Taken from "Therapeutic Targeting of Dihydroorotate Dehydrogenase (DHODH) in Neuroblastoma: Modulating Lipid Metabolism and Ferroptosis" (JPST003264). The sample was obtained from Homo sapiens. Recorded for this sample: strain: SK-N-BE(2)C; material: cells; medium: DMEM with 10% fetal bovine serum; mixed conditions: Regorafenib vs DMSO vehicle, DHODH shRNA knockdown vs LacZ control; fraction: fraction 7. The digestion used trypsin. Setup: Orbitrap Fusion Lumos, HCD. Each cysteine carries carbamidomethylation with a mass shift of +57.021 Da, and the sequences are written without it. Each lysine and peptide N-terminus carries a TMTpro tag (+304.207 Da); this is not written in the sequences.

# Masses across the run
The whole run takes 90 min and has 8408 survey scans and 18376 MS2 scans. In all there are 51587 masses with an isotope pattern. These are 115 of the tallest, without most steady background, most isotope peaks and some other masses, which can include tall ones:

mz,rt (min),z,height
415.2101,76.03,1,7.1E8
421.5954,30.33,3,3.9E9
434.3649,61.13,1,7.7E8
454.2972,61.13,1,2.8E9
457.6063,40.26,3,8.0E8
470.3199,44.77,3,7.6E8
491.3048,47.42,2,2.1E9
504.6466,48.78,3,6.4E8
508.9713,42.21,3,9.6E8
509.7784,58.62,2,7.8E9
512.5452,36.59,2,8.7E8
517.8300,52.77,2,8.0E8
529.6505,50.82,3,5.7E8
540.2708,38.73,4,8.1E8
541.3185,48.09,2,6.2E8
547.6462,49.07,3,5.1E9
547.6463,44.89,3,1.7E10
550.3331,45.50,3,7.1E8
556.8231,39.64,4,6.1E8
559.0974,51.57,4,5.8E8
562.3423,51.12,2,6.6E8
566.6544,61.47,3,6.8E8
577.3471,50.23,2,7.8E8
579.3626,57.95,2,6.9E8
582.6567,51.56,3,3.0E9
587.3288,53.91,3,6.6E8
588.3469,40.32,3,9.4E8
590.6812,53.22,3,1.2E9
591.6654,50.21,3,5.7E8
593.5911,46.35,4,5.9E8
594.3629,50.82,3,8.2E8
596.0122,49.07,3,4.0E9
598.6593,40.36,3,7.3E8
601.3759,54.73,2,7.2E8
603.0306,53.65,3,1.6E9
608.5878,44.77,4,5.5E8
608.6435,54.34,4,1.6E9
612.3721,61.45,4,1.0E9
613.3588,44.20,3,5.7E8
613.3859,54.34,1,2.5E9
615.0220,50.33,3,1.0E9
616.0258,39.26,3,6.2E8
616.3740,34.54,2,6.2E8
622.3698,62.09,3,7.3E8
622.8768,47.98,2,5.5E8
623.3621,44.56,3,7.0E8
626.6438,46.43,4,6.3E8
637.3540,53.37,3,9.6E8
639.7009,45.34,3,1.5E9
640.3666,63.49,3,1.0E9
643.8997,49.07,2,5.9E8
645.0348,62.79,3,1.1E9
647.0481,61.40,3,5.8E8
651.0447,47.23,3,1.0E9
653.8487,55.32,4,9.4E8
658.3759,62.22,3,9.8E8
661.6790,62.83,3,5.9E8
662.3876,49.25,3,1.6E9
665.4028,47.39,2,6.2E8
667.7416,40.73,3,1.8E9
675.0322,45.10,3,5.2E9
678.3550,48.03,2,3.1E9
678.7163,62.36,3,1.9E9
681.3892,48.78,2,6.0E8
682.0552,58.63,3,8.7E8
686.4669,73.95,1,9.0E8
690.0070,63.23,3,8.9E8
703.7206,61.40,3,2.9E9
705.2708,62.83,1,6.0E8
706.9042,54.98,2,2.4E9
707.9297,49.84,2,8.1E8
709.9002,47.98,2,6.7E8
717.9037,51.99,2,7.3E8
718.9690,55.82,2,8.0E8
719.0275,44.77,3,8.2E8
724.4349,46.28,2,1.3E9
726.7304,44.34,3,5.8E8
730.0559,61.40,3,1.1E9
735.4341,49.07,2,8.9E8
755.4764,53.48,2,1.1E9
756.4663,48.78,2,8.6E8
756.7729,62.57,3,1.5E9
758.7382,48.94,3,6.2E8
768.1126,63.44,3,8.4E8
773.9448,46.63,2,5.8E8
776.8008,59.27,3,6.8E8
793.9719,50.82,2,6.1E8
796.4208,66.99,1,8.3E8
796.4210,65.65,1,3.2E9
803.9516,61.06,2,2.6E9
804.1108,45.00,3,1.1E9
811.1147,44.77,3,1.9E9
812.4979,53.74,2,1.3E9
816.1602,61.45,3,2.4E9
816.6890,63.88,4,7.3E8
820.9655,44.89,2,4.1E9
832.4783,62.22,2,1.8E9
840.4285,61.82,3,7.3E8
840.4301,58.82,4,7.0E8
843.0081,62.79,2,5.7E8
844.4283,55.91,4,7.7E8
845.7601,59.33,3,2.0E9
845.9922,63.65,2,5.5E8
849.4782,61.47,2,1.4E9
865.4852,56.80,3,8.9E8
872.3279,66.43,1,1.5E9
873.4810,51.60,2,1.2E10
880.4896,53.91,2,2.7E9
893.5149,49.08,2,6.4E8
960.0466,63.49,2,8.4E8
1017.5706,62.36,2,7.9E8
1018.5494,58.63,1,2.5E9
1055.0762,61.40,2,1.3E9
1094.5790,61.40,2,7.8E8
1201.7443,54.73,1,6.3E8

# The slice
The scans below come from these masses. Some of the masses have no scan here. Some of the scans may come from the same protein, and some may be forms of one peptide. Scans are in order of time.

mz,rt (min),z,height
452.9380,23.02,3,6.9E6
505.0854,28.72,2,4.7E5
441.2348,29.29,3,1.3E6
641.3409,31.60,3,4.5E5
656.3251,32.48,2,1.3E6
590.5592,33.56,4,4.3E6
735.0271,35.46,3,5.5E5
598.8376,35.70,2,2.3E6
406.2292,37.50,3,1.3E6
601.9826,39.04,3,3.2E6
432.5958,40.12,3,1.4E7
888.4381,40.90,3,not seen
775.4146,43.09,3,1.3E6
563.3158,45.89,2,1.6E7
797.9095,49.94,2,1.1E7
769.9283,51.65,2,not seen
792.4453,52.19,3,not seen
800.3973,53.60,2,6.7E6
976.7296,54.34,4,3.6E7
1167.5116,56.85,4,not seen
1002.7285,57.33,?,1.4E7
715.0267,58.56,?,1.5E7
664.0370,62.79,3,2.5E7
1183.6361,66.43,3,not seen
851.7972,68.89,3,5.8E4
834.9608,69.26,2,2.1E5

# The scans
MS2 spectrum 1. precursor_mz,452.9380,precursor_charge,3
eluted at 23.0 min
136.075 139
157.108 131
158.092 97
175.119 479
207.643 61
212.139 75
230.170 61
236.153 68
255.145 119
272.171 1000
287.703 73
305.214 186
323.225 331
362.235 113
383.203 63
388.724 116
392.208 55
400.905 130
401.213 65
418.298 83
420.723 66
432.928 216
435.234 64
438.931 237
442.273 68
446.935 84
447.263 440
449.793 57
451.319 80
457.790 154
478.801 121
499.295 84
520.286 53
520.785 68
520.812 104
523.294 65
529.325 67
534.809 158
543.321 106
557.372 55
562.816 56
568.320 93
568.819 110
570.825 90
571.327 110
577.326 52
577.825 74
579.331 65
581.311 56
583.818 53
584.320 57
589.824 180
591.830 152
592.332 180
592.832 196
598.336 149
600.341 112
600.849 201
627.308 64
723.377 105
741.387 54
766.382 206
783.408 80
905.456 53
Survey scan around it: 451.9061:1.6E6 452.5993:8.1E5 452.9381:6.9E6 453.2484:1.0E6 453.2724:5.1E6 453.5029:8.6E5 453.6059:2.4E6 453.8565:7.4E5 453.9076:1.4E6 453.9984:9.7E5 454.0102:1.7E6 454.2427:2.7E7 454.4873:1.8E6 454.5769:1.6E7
Annotation: 175.119 y1, 272.171 y2, 401.213 y3, 783.408 y6, 392.208 y6++, 418.298 b1, 287.703 b2++, 478.801 b5++, 543.321 b6++, 157.108 y1-H2O, 158.092 y1-NH3, 255.145 y2-NH3, 383.203 y3-H2O, 766.382 y6-NH3, 557.372 b2-NH3, 534.809 b6-NH3++, 446.935 parent-H2O+++, 447.263 parent-NH3+++, 305.214 tag ion
Best match: LRPEREPR, probability 0.99
From: Transcription intermediary factor 1-beta (TRIM28, Q13263)

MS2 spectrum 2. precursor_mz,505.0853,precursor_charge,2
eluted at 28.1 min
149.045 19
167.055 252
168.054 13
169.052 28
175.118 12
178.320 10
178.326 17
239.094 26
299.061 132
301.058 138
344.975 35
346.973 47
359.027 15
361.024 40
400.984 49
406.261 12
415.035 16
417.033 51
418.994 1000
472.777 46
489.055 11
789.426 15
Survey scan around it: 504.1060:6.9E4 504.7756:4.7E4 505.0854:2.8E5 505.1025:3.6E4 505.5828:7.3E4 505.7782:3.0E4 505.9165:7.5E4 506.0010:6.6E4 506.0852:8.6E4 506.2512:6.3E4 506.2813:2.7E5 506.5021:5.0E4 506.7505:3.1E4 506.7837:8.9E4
Annotation: no ion series assigned
Best match: unknown

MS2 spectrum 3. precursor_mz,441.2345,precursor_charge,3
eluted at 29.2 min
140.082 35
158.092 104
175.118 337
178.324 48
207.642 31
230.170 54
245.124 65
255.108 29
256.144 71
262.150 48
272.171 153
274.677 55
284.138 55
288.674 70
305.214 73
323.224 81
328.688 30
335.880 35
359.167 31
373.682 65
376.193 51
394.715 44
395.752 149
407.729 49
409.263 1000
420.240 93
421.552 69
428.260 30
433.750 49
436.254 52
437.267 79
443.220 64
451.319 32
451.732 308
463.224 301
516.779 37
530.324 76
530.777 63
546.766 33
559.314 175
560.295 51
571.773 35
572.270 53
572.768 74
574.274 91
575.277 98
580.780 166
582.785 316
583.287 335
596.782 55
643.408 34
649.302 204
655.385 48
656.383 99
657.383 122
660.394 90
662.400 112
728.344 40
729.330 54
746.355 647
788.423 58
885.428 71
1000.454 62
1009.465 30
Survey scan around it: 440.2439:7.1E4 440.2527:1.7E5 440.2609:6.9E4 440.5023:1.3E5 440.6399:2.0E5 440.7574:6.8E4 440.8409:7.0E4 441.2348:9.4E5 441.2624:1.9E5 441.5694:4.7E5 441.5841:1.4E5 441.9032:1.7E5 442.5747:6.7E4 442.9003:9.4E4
Annotation: 175.118 y1, 262.150 y2, 376.193 y3, 463.224 y4, 649.302 y5, 746.355 y6, 373.682 y6++, 451.732 y7++, 420.240 b1, 288.674 b2++, 530.777 b6++, 158.092 y1-NH3, 245.124 y2-NH3, 359.167 y3-NH3, 728.344 y6-H2O, 729.330 y6-NH3, 885.428 y7-NH3, 443.220 y7-NH3++, 559.314 b2-NH3, 655.385 b3-H2O, 328.688 b3-NH3++, 256.144 int(PW-CO), 284.138 int(PW), 305.214 tag ion
Best match: DRPWSNSR, probability 0.99
From: CDC42 small effector protein 1 (CDC42SE1, Q9NRR8)

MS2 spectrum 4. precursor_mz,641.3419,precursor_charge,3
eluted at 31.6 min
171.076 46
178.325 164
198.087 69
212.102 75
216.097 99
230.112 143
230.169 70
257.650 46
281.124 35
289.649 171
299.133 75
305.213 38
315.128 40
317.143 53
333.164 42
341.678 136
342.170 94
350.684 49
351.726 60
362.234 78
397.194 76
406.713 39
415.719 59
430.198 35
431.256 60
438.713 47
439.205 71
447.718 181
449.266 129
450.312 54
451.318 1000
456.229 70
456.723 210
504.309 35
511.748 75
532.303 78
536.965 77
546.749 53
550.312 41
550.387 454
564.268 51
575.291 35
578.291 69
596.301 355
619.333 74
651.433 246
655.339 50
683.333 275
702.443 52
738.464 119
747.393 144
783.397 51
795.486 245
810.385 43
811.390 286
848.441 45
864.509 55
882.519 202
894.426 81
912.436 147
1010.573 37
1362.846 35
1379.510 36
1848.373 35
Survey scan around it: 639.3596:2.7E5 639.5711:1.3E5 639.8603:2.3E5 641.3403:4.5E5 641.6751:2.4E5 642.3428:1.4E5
Annotation: 451.318 y1, 550.387 y2, 651.433 y3, 738.464 y4, 795.486 y5, 882.519 y6, 1010.573 y7, 362.234 b1, 449.266 b2, 596.301 b3, 683.333 b4, 811.390 b5, 912.436 b6, 864.509 y6-H2O, 431.256 b2-H2O, 532.303 b3-CH4SO, 578.291 b3-H2O, 619.333 b4-CH4SO, 747.393 b5-CH4SO, 848.441 b6-CH4SO, 894.426 b6-H2O, 655.339 a4, 783.397 a5, 198.087 int(SQ-H2O), 212.102 int(QT-H2O), 216.097 int(SQ), 230.112 int(QT), 299.133 int(SQT-H2O), 317.143 int(SQT), 305.213 tag ion
Best match: GSM[+15.9949]SQTQSGSTVK, probability 0.99
From: Protease 1 (P15636, Achromobacter lyticus), a common contaminant

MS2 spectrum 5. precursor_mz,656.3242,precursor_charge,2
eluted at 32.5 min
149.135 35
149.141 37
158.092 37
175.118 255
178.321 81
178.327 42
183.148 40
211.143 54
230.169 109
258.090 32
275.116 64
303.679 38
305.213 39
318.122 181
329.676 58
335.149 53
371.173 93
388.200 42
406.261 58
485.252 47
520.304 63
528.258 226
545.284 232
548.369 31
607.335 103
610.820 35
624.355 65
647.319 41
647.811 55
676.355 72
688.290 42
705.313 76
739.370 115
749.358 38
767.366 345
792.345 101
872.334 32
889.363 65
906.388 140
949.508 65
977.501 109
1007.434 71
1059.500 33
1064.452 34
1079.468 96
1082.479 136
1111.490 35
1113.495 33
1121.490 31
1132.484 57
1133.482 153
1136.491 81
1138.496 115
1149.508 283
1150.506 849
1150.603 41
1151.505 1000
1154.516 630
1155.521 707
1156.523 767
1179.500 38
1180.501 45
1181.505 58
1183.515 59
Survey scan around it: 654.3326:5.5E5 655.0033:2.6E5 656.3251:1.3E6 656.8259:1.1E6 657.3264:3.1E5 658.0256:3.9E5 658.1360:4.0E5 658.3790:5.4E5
Annotation: 175.118 y1, 335.149 y2, 545.284 y4, 705.313 y5, 792.345 y6, 906.388 y7, 406.261 b1, 520.304 b2, 607.335 b3, 767.366 b4, 977.501 b6, 158.092 y1-NH3, 318.122 y2-NH3, 528.258 y4-NH3, 688.290 y5-NH3, 889.363 y7-NH3, 749.358 b4-H2O, 739.370 a4, 949.508 a6, 647.319 parent-H2O++, 647.811 parent-NH3++, 371.173 int(CPL), 305.213 tag ion
Best match: TNSCPLCR, probability 0.99
From: E3 ubiquitin-protein ligase RNF181 (RNF181, Q9P0P0)

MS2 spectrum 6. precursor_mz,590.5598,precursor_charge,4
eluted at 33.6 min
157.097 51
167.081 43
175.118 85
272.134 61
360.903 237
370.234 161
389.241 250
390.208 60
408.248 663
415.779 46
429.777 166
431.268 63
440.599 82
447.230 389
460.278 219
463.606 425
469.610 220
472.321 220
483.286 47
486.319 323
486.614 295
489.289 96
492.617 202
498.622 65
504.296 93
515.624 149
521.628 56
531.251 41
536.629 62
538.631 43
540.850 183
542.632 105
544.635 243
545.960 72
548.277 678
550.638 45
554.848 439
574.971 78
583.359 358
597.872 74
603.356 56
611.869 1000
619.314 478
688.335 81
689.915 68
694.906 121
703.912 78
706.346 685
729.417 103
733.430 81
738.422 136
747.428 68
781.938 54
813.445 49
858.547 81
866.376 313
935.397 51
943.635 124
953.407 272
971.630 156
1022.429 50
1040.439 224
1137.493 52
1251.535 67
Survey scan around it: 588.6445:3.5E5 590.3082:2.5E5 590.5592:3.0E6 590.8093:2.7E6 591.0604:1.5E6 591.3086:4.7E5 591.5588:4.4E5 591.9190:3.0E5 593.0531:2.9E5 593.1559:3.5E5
Annotation: 175.118 y1, 390.208 y3, 447.230 y4, 548.277 y5, 619.314 y6, 706.346 y7, 866.376 y8, 953.407 y9, 1040.439 y10, 1137.493 y11, 1251.535 y13, 858.547 b5, 429.777 b5++, 971.630 b6, 486.319 b6++, 554.848 b7++, 370.234 b7+++, 583.359 b8++, 389.241 b8+++, 611.869 b9++, 408.248 b9+++, 440.599 b10+++, 703.912 b11++, 469.610 b11+++, 747.428 b12++, 498.622 b12+++, 272.134 y2-NH3, 531.251 y5-NH3, 688.335 y7-H2O, 935.397 y9-H2O, 1022.429 y10-H2O, 603.356 b9-NH3++, 694.906 b11-H2O++, 738.422 b12-H2O++, 943.635 a6
Best match: RVLGQLHGGPSSCSATGTNR, probability 0.99
From: Protease 1 (P15636, Achromobacter lyticus), a common contaminant

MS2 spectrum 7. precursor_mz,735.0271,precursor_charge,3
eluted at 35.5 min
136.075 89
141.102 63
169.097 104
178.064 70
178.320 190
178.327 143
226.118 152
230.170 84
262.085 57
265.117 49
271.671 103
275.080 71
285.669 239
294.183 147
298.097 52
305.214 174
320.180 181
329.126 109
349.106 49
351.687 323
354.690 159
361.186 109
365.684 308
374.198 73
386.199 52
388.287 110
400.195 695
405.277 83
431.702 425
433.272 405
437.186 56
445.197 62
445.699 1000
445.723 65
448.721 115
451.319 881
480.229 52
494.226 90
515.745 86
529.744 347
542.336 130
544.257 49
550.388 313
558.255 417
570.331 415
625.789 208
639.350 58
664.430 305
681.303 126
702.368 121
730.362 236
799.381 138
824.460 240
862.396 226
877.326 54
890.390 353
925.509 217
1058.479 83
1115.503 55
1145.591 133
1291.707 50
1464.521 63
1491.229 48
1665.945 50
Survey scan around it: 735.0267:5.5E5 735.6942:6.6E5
Annotation: 451.319 y1, 550.388 y2, 664.430 y3, 824.460 y4, 925.509 y5, 1145.591 y7, 433.272 b1, 570.331 b2, 285.669 b2++, 730.362 b3, 365.684 b3++, 890.390 b4, 445.699 b4++, 494.226 b5++, 1058.479 b6, 529.744 b6++, 1115.503 b7, 558.255 b7++, 437.186 b4-NH3++, 681.303 b9-H2O++, 405.277 a1, 542.336 a2, 702.368 a3, 862.396 a4, 141.102 int(PA-CO), 169.097 int(PA), 226.118 int(PAG), 262.085 int(TC), 265.117 int(YT), 275.080 int(CN), 298.097 int(HC), 329.126 int(CPA), 136.075 imm(Y), 305.214 tag ion
Best match: QHCCPAGYTCNVK, probability 0.99
From: Progranulin (GRN, P28799)

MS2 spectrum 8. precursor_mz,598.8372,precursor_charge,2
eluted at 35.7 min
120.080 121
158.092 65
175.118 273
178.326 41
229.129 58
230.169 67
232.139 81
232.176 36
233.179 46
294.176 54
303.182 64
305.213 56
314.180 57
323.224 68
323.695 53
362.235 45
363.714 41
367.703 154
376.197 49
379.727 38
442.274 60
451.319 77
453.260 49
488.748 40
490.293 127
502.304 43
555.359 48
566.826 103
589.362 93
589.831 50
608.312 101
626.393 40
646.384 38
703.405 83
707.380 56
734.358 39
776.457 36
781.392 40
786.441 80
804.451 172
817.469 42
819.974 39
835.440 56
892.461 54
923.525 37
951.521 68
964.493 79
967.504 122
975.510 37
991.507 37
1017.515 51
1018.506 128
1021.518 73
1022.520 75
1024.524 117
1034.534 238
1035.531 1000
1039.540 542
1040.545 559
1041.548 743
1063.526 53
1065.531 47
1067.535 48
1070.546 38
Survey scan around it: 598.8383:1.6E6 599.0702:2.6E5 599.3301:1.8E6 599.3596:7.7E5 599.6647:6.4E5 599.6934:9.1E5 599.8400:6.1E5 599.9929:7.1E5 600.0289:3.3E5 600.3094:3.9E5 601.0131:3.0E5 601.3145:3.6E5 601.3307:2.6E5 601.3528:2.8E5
Annotation: 175.118 y1, 608.312 y6, 707.380 y7, 835.440 y8, 362.235 b1, 490.293 b2, 589.362 b3, 646.384 b4, 703.405 b5, 804.451 b6, 951.521 b7, 158.092 y1-NH3, 229.129 y2-NH3, 376.197 y3-NH3, 786.441 b6-H2O, 776.457 a6, 923.525 a7, 589.831 parent-H2O++, 120.080 imm(F), 305.213 tag ion
Best match: GQVGGTFAR, probability 0.99
From: DNA polymerase alpha subunit B (POLA2, Q14181)

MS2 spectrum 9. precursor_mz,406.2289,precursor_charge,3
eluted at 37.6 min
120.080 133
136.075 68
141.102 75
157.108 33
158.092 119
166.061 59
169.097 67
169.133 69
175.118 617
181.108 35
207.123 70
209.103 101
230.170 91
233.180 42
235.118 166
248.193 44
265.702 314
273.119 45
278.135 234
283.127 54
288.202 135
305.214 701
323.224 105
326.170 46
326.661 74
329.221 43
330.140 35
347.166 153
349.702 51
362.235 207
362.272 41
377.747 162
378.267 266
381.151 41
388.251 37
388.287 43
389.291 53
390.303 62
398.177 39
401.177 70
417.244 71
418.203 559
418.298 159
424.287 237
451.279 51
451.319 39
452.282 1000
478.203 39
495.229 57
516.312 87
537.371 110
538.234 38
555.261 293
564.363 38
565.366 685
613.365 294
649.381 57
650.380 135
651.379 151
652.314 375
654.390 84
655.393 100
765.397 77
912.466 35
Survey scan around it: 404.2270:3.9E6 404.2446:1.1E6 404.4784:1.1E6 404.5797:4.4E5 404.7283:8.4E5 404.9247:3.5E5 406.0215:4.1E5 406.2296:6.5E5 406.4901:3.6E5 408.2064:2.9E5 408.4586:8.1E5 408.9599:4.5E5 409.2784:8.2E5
Annotation: 175.118 y1, 347.166 y3, 418.203 y4, 555.261 y5, 278.135 y5++, 652.314 y6, 326.661 y6++, 765.397 y7, 452.282 b1, 565.366 b2, 157.108 y1-H2O, 158.092 y1-NH3, 273.119 y2-NH3, 330.140 y3-NH3, 401.177 y4-NH3, 538.234 y5-NH3, 424.287 a1, 537.371 a2, 181.108 int(HA-CO), 207.123 int(PH-CO), 209.103 int(HA), 235.118 int(PH), 381.151 int(HAGD), 478.203 int(PHAGD), 120.080 imm(F), 305.214 tag ion
Best match: FLPHAGDR, probability 0.99
From: WD and tetratricopeptide repeats protein 1 (WDTC1, Q8N5D0)

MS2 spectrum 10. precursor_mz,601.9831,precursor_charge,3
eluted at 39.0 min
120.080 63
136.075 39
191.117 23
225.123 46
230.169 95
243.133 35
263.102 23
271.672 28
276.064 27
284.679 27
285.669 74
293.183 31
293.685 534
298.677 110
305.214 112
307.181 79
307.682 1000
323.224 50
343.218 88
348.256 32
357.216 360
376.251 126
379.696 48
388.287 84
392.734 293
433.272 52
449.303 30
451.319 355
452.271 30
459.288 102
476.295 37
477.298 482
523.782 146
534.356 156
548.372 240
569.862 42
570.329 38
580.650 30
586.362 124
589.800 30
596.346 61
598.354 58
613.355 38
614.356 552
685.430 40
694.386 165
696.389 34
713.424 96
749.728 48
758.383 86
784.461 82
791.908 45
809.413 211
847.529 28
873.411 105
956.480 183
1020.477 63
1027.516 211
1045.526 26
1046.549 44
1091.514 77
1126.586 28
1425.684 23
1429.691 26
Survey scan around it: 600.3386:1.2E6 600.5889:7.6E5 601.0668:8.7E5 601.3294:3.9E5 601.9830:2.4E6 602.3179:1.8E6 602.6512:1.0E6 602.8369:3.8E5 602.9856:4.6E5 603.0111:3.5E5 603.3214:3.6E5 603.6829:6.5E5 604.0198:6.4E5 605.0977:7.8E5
Annotation: 451.319 y1, 598.354 y2, 758.383 y3, 379.696 y3++, 873.411 y4, 1020.477 y5, 1091.514 y6, 376.251 b1, 477.298 b2, 614.356 b3, 307.682 b3++, 713.424 b4, 357.216 b4++, 784.461 b5, 392.734 b5++, 1046.549 b7, 523.782 b7++, 534.356 y2-CH4SO, 694.386 y3-CH4SO, 809.413 y4-CH4SO, 956.480 y5-CH4SO, 1027.516 y6-CH4SO, 1126.586 y7-CH4SO, 459.288 b2-H2O, 596.346 b3-H2O, 298.677 b3-H2O++, 348.256 a1, 449.303 a2, 586.362 a3, 685.430 a4, 580.650 parent-CH4SO+++, 263.102 int(FD), 276.064 int(DC), 120.080 imm(F), 305.214 tag ion
Best match: ATHVAFDCM[+15.9949]K, probability 0.99
From: 1-acyl-sn-glycerol-3-phosphate acyltransferase epsilon (AGPAT5, Q9NUQ2)

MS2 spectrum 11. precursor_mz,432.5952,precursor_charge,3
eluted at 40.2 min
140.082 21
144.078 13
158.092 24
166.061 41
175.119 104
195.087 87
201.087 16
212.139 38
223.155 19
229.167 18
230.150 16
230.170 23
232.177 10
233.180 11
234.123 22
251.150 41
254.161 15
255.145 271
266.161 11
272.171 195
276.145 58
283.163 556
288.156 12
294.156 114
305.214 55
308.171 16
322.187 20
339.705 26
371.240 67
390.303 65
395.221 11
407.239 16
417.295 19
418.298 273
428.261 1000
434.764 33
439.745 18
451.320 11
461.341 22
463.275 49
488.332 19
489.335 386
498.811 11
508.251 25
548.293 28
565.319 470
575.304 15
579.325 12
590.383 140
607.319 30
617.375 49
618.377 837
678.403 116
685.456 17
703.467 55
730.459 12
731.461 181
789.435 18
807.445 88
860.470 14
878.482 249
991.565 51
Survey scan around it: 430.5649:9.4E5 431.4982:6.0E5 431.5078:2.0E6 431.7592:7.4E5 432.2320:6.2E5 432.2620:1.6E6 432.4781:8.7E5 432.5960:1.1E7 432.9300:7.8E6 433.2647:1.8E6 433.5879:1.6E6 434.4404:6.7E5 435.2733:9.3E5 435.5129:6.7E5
Annotation: 175.119 y1, 272.171 y2, 371.240 y3, 428.261 y4, 565.319 y5, 283.163 y5++, 678.403 y6, 339.705 y6++, 807.445 y7, 878.482 y8, 439.745 y8++, 418.298 b1, 489.335 b2, 618.377 b3, 731.461 b4, 434.764 b5++, 463.275 b6++, 158.092 y1-NH3, 254.161 y2-H2O, 255.145 y2-NH3, 548.293 y5-NH3, 789.435 y7-H2O, 395.221 y7-H2O++, 860.470 y8-H2O, 390.303 a1, 461.341 a2, 590.383 a3, 703.467 a4, 195.087 int(HG), 201.087 int(AE), 223.155 int(IH-CO), 251.150 int(IH), 294.156 int(HGV), 308.171 int(IHG), 407.239 int(IHGV), 305.214 tag ion
Best match: LAEIHGVPR, probability 0.99
From: Dihydropyrimidinase-related protein 4 (DPYSL4, O14531)

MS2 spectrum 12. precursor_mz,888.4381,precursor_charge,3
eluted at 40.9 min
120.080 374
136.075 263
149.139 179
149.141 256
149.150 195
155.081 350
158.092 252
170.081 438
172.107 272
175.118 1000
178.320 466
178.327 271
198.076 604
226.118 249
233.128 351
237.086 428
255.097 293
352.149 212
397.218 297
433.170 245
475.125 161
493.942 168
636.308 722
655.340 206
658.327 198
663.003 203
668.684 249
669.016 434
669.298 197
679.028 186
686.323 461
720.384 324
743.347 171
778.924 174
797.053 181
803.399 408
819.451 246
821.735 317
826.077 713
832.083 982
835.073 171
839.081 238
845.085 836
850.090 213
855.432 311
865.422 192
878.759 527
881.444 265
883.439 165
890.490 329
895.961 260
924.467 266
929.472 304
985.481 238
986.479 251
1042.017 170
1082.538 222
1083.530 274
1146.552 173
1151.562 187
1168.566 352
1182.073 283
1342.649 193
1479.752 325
Annotation: no ion series assigned
Best match: none found

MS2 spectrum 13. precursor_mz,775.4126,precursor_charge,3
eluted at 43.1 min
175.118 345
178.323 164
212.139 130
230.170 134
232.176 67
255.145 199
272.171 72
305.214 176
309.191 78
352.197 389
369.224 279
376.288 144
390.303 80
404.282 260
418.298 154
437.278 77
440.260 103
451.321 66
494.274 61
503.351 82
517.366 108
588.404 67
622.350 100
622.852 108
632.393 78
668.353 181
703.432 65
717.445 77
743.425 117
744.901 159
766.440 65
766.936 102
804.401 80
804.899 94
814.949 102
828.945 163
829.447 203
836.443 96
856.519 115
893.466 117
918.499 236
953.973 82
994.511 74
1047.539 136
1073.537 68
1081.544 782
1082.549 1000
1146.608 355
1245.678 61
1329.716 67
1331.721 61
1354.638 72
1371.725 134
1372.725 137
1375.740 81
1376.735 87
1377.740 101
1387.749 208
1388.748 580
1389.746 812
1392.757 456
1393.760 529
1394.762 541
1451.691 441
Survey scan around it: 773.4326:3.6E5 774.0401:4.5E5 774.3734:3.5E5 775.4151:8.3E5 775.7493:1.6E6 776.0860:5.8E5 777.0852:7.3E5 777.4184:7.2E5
Annotation: 175.118 y1, 272.171 y2, 369.224 y3, 440.260 y4, 668.353 y6, 836.443 y8, 893.466 y9, 994.511 y10, 1081.544 y11, 1354.638 y14, 1451.691 y15, 804.401 y16++, 953.973 y19++, 418.298 b1, 517.366 b2, 588.404 b3, 717.445 b4, 437.278 b5++, 622.350 b9++, 744.901 b12++, 828.945 b14++, 255.145 y2-NH3, 352.197 y3-NH3, 856.519 b5-NH3, 390.303 a1, 305.214 tag ion, 622.852 b9++ isotope, 804.899 y16++ isotope, 829.447 b14++ isotope, 1082.549 y11 isotope
Best match: IVAERPGTN[+0.9840]STGPAPMAPPR, probability 0.98
From: Transcription intermediary factor 1-beta (TRIM28, Q13263)

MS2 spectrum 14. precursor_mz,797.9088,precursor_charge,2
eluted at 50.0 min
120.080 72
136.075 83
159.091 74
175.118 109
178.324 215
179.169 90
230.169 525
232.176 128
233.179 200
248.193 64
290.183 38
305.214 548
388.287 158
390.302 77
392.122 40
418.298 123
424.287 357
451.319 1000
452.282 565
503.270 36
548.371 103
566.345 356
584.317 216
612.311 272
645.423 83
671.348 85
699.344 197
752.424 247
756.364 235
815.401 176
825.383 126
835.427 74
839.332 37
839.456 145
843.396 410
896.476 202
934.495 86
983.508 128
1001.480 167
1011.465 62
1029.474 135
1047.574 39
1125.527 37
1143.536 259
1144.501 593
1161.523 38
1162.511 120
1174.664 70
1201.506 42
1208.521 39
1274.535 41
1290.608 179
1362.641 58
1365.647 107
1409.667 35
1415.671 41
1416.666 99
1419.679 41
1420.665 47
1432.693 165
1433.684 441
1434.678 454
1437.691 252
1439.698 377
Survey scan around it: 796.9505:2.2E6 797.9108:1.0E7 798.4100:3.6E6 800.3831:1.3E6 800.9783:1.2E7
Annotation: 451.319 y1, 566.345 y2, 752.424 y3, 839.456 y4, 896.476 y5, 983.508 y6, 1143.536 y7, 452.282 b1, 612.311 b2, 699.344 b3, 756.364 b4, 843.396 b5, 1029.474 b6, 1144.501 b7, 1125.527 y7-H2O, 825.383 b5-H2O, 1011.465 b6-H2O, 424.287 a1, 584.317 a2, 671.348 a3, 815.401 a5, 1001.480 a6, 392.122 int(CSGS), 120.080 imm(F), 159.091 imm(W), 305.214 tag ion
Best match: FCSGSWDK, probability 0.99
From: Ribosome biogenesis protein WDR12 (WDR12, Q9GZL7)

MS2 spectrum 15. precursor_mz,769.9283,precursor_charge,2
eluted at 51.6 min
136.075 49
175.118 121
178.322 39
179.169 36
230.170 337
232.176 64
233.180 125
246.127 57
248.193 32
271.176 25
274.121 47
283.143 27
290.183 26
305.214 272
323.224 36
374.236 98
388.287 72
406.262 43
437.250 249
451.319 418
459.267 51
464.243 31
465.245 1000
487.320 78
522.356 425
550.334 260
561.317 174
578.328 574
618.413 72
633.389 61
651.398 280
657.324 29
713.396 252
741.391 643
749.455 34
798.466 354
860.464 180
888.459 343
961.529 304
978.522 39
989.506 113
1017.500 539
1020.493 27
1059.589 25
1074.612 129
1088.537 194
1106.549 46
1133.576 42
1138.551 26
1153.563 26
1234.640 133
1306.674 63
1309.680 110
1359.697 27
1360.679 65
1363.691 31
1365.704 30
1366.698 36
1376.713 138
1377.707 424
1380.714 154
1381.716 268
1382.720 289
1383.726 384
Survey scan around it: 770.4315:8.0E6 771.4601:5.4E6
Annotation: 451.319 y1, 522.356 y2, 651.398 y3, 798.466 y4, 961.529 y5, 1074.612 y6, 465.245 b1, 578.328 b2, 741.391 b3, 888.459 b4, 1017.500 b5, 1088.537 b6, 633.389 y3-H2O, 437.250 a1, 550.334 a2, 713.396 a3, 860.464 a4, 989.506 a5, 136.075 imm(Y), 305.214 tag ion
Best match: CIYFEAK, probability 0.99
From: Ribosome biogenesis protein BRX1 homolog (BRIX1, Q8TDN6)

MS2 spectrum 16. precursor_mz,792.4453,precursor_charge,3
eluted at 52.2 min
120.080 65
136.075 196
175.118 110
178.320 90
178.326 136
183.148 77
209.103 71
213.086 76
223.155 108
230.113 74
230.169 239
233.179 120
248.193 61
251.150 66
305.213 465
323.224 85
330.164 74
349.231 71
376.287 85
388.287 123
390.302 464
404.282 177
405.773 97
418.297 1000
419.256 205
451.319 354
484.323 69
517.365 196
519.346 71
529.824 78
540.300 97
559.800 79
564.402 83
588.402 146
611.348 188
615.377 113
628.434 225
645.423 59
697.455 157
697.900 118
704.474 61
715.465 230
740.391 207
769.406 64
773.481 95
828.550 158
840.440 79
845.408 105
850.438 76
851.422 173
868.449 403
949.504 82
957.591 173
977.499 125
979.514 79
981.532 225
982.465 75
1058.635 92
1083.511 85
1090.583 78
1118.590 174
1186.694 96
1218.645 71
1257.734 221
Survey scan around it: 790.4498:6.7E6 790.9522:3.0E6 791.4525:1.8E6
Annotation: 451.319 y1, 611.348 y2, 740.391 y3, 868.449 y4, 981.532 y5, 1118.590 y6, 559.800 y6++, 979.514 y14++, 418.297 b1, 628.434 b3, 715.465 b4, 828.550 b5, 957.591 b6, 1058.635 b7, 1186.694 b8, 1257.734 b9, 697.900 b10++, 850.438 y4-H2O, 851.422 y4-NH3, 697.455 b4-H2O, 390.302 a1, 209.103 int(AH), 223.155 int(HI-CO), 230.113 int(TQ), 251.150 int(HI), 330.164 int(SLE), 540.300 int(PISLE), 305.213 tag ion
Best match: IPISLETQAHIQECK, probability 0.99
From: Mucolipin-1 (MCOLN1, Q9GZU1)

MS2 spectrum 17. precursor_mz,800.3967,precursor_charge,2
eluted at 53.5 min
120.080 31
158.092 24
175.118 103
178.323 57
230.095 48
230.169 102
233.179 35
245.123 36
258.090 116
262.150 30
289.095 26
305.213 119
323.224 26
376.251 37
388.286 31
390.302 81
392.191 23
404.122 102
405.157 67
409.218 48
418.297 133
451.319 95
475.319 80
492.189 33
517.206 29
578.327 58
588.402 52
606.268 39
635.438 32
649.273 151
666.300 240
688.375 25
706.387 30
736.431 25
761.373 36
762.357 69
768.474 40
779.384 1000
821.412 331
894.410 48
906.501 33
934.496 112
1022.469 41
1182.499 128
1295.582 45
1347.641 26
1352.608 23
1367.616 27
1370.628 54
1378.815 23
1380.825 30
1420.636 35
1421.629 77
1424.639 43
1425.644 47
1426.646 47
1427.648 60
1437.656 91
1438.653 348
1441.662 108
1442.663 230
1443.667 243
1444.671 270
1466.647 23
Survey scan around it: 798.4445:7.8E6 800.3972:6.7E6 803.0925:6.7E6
Annotation: 175.118 y1, 262.150 y2, 409.218 y3, 666.300 y5, 779.384 y6, 894.410 y7, 1022.469 y8, 1182.499 y9, 418.297 b1, 578.327 b2, 706.387 b3, 821.412 b4, 934.496 b5, 158.092 y1-NH3, 245.123 y2-NH3, 392.191 y3-NH3, 649.273 y5-NH3, 761.373 y6-H2O, 762.357 y6-NH3, 688.375 b3-H2O, 390.302 a1, 906.501 a5, 230.095 int(PC-CO), 258.090 int(PC), 289.095 int(CQ), 404.122 int(CQD), 405.157 int(PCF), 492.189 int(PCFS), 517.206 int(CQDL), 120.080 imm(F), 305.213 tag ion
Best match: LCQDLPCFSR, probability 0.99
From: Histone acetyltransferase type B catalytic subunit (HAT1, O14929)

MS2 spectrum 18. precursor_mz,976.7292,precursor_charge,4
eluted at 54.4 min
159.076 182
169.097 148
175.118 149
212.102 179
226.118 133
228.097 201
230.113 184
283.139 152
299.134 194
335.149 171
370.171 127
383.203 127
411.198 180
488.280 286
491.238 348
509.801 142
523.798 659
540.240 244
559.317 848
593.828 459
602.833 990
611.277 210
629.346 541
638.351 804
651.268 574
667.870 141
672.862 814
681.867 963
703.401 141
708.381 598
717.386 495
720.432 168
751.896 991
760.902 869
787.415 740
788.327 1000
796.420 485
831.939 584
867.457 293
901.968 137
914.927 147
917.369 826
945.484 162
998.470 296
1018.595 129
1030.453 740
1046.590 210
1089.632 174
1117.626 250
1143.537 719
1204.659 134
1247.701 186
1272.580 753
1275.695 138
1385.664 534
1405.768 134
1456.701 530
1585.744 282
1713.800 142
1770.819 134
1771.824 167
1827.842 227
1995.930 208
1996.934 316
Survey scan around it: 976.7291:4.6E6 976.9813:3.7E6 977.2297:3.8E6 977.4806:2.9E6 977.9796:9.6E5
Annotation: 175.118 y1, 335.149 y2, 491.238 y4, 651.268 y5, 788.327 y6, 917.369 y7, 1030.453 y8, 1143.537 y9, 1272.580 y10, 1385.664 y11, 1456.701 y12, 1585.744 y13, 1713.800 y15, 1770.819 y16, 1827.842 y17, 1995.930 y19, 998.470 y19++, 720.432 b4, 488.280 b7++, 1046.590 b8, 523.798 b8++, 1117.626 b9, 559.317 b9++, 1204.659 b10, 602.833 b10++, 1275.695 b11, 638.351 b11++, 681.867 b12++, 717.386 b13++, 760.902 b14++, 796.420 b15++, 831.939 b16++, 867.457 b17++, 703.401 b4-NH3, 593.828 b10-H2O++, 629.346 b11-H2O++, 672.862 b12-H2O++, 708.381 b13-H2O++, 751.896 b14-H2O++, 787.415 b15-H2O++, 901.968 b18-H2O++, 945.484 b19-H2O++, 1018.595 a8, 1089.632 a9, 1247.701 a11, 159.076 int(SA), 169.097 int(AP), 212.102 int(SAA-H2O), 226.118 int(PAG), 230.113 int(SAA), 283.139 int(PAGG), 411.198 int(PAGGGA), 1771.824 y16 isotope, 1996.934 y19 isotope
Best match: RSTAPSAAASASASAAASSPAGGGAEALELLEHCGVCR picked at isotope +1, probability 0.99
From: Transcription intermediary factor 1-beta (TRIM28, Q13263)

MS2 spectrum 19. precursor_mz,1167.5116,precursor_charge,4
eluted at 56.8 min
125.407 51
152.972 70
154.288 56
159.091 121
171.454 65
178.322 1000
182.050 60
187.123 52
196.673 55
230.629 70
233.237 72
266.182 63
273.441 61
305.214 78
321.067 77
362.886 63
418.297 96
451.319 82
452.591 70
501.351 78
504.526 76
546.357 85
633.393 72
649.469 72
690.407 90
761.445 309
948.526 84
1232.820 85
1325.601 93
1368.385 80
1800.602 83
Annotation: 451.319 y1, 418.297 b1, 546.357 b2, 633.393 b3, 690.407 b4, 761.445 b5, 159.091 imm(W), 305.214 tag ion
Best match: LQSGAWGCCPFTQAVCCEDHIHCCPAGFTCDTQK, probability 0.60
From: Progranulin (GRN, P28799), if the peptide is right

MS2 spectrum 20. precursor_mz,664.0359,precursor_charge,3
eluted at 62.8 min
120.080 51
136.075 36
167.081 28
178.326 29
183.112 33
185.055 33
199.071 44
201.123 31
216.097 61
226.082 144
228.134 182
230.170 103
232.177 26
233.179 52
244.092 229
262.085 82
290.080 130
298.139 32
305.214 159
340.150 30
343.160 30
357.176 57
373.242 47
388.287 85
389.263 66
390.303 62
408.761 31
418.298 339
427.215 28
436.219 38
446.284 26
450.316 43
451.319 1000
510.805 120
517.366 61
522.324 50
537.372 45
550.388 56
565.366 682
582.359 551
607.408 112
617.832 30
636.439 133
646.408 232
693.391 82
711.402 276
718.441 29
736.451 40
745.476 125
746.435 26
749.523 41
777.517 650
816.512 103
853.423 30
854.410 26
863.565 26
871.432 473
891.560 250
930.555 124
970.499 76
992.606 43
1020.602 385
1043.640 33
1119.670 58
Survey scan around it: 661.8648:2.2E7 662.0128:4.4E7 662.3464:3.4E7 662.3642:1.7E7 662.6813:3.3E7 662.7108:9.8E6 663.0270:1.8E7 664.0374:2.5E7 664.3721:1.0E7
Annotation: 451.319 y1, 582.359 y2, 711.402 y3, 871.432 y4, 436.219 y4++, 970.499 y5, 418.298 b1, 565.366 b2, 777.517 b4, 891.560 b5, 1020.602 b6, 1119.670 b7, 693.391 y3-H2O, 853.423 y4-H2O, 854.410 y4-NH3, 427.215 y4-H2O++, 390.303 a1, 537.372 a2, 636.439 a3, 749.523 a4, 863.565 a5, 992.606 a6, 216.097 int(NE-CO), 226.082 int(NE-H2O), 228.134 int(IN), 244.092 int(NE), 262.085 int(CE-CO), 290.080 int(CE), 343.160 int(NEV), 357.176 int(INE), 120.080 imm(F), 305.214 tag ion
Best match: LFVINEVCEMK, probability 0.99
From: Ribosome biogenesis protein BRX1 homolog (BRIX1, Q8TDN6)

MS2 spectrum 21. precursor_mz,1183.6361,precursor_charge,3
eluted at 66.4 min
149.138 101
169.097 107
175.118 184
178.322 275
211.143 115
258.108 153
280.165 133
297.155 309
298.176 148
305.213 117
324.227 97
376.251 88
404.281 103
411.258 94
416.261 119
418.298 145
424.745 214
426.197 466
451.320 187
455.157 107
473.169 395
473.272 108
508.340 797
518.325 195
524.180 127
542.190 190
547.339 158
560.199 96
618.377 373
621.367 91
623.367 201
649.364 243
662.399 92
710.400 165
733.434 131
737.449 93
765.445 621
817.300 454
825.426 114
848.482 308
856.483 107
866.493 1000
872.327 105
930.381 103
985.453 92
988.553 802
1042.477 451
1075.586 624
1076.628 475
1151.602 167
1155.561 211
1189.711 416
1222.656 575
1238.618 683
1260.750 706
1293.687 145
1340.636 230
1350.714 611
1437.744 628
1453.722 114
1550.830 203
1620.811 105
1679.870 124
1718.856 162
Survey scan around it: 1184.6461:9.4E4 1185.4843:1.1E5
Annotation: 451.320 y1, 508.340 y2, 623.367 y3, 710.400 y4, 825.426 y5, 985.453 y6, 1042.477 y7, 1155.561 y8, 1340.636 y10, 1453.722 y11, 1293.687 y22++, 418.298 b1, 547.339 b2, 618.377 b3, 765.445 b4, 866.493 b5, 1076.628 b7, 1189.711 b8, 1260.750 b9, 848.482 b5-H2O, 737.449 a4, 169.097 int(AP), 211.143 int(PL), 258.108 int(QE), 280.165 int(PVT-H2O), 297.155 int(PAQ), 298.176 int(PVT), 324.227 int(PLL), 411.258 int(PVTL), 426.197 int(PAQE), 305.213 tag ion
Best match: IEAFTPLLAPAQEPVTLLGQIGCDSN[+0.9840]GK, probability 0.99
From: DNA polymerase alpha subunit B (POLA2, Q14181)

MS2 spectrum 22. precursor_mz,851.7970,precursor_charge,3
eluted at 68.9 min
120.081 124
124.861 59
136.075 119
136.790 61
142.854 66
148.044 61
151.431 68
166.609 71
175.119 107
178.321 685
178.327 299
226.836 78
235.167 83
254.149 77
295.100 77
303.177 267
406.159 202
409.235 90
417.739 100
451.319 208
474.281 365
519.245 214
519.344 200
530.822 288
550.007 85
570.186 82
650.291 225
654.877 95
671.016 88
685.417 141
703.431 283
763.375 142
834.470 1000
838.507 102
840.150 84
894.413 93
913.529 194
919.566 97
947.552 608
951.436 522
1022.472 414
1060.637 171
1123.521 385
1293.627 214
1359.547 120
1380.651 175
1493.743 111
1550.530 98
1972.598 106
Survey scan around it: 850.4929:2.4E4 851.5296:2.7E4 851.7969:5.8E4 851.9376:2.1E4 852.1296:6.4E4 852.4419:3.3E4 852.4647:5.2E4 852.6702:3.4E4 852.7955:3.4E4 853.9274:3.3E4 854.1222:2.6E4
Annotation: 175.119 y1, 303.177 y3, 650.291 y6, 763.375 y7, 894.413 y8, 951.436 y9, 1022.472 y10, 1123.521 y11, 1293.627 y13, 1380.651 y14, 1493.743 y15, 519.344 b2, 703.431 b4, 834.470 b5, 947.552 b6, 1060.637 b7, 685.417 b4-H2O
Best match: TLPSMLILSGLTAGMLMTDAGR, probability 0.99
From: 1-acyl-sn-glycerol-3-phosphate acyltransferase epsilon (AGPAT5, Q9NUQ2)

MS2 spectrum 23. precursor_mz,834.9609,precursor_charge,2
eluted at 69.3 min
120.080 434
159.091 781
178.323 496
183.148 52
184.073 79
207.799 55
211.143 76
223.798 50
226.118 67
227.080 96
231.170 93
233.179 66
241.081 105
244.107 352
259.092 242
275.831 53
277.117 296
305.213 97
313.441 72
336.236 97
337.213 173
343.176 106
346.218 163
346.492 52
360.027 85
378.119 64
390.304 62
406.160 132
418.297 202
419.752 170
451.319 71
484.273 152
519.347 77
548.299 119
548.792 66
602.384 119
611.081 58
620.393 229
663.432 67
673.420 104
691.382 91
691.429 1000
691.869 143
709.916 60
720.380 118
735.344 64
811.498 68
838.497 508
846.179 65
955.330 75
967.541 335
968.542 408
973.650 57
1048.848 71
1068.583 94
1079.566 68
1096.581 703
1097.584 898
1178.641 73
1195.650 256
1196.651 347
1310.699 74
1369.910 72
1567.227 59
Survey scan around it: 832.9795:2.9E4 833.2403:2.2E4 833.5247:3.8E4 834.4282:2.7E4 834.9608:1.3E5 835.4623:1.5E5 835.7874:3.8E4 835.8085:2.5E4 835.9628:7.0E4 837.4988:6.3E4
Annotation: 231.170 y2, 418.297 b1, 519.347 b2, 620.393 b3, 691.429 b4, 838.497 b5, 967.541 b6, 1096.581 b7, 1195.650 b8, 602.384 b3-H2O, 673.420 b4-H2O, 390.304 a1, 663.432 a4, 1068.583 a7, 241.081 int(EE-H2O), 244.107 int(WG), 259.092 int(EE), 277.117 int(FE), 343.176 int(VWG), 406.160 int(FEE), 120.080 imm(F), 159.091 imm(W), 305.213 tag ion, 968.542 b6 isotope, 1097.584 b7 isotope, 1196.651 b8 isotope
Best match: LTTAFEEVWGVI, probability 0.99
From: Ribosomal RNA small subunit methyltransferase NEP1 (EMG1, Q92979)

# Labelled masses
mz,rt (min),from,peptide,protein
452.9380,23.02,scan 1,LRPEREPR,TRIM28
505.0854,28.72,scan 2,unknown,-
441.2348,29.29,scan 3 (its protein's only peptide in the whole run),DRPWSNSR,CDC42SE1 (rests on one peptide)
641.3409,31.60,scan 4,GSM[+15.9949]SQTQSGSTVK,"Protease 1 (P15636) of Achromobacter lyticus, a contaminant"
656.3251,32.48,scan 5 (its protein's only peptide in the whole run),TNSCPLCR,RNF181 (rests on one peptide)
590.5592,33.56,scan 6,RVLGQLHGGPSSCSATGTNR,"Protease 1 (P15636) of Achromobacter lyticus, a contaminant"
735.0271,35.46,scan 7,QHCCPAGYTCNVK,GRN
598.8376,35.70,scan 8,GQVGGTFAR,POLA2
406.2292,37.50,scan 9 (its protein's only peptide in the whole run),FLPHAGDR,WDTC1 (rests on one peptide)
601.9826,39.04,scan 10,ATHVAFDCM[+15.9949]K,AGPAT5
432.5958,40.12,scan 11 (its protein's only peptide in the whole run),LAEIHGVPR,DPYSL4 (rests on one peptide)
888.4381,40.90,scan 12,unknown,-
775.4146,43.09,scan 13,IVAERPGTN[+0.9840]STGPAPMAPPR,TRIM28
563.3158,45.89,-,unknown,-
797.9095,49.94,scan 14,FCSGSWDK,WDR12
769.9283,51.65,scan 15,CIYFEAK,BRIX1
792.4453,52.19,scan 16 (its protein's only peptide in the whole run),IPISLETQAHIQECK,MCOLN1 (rests on one peptide)
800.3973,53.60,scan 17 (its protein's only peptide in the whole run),LCQDLPCFSR,HAT1 (rests on one peptide)
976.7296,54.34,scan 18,RSTAPSAAASASASAAASSPAGGGAEALELLEHCGVCR picked at isotope +1,TRIM28
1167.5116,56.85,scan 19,LQSGAWGCCPFTQAVCCEDHIHCCPAGFTCDTQK (uncertain),"GRN, if the peptide is right"
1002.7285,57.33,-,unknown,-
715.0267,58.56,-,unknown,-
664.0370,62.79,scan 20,LFVINEVCEMK,BRIX1
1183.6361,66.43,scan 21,IEAFTPLLAPAQEPVTLLGQIGCDSN[+0.9840]GK,POLA2
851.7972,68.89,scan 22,TLPSMLILSGLTAGMLMTDAGR,AGPAT5
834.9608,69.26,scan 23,LTTAFEEVWGVI,EMG1

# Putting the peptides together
- Scans 1, 13 and 18: 3 peptides of Transcription intermediary factor 1-beta (TRIM28, Q13263). These scans cover residues 32-69, 72-79 and 408-427 of its 835 residues.
- Scans 4 and 6: 2 peptides of Protease 1 (P15636, Achromobacter lyticus), a common contaminant. These scans cover residues 299-311 and 409-428 of its 653 residues.
- Scans 8 and 21: 2 peptides of DNA polymerase alpha subunit B (POLA2, Q14181). These scans cover residues 237-264 and 565-573 of its 598 residues.
- Scans 10 and 22: 2 peptides of 1-acyl-sn-glycerol-3-phosphate acyltransferase epsilon (AGPAT5, Q9NUQ2). These scans cover residues 210-219 and 321-342 of its 364 residues.
- Scans 15 and 20: 2 peptides of Ribosome biogenesis protein BRX1 homolog (BRIX1, Q8TDN6). These scans cover residues 100-110 and 115-121 of its 353 residues.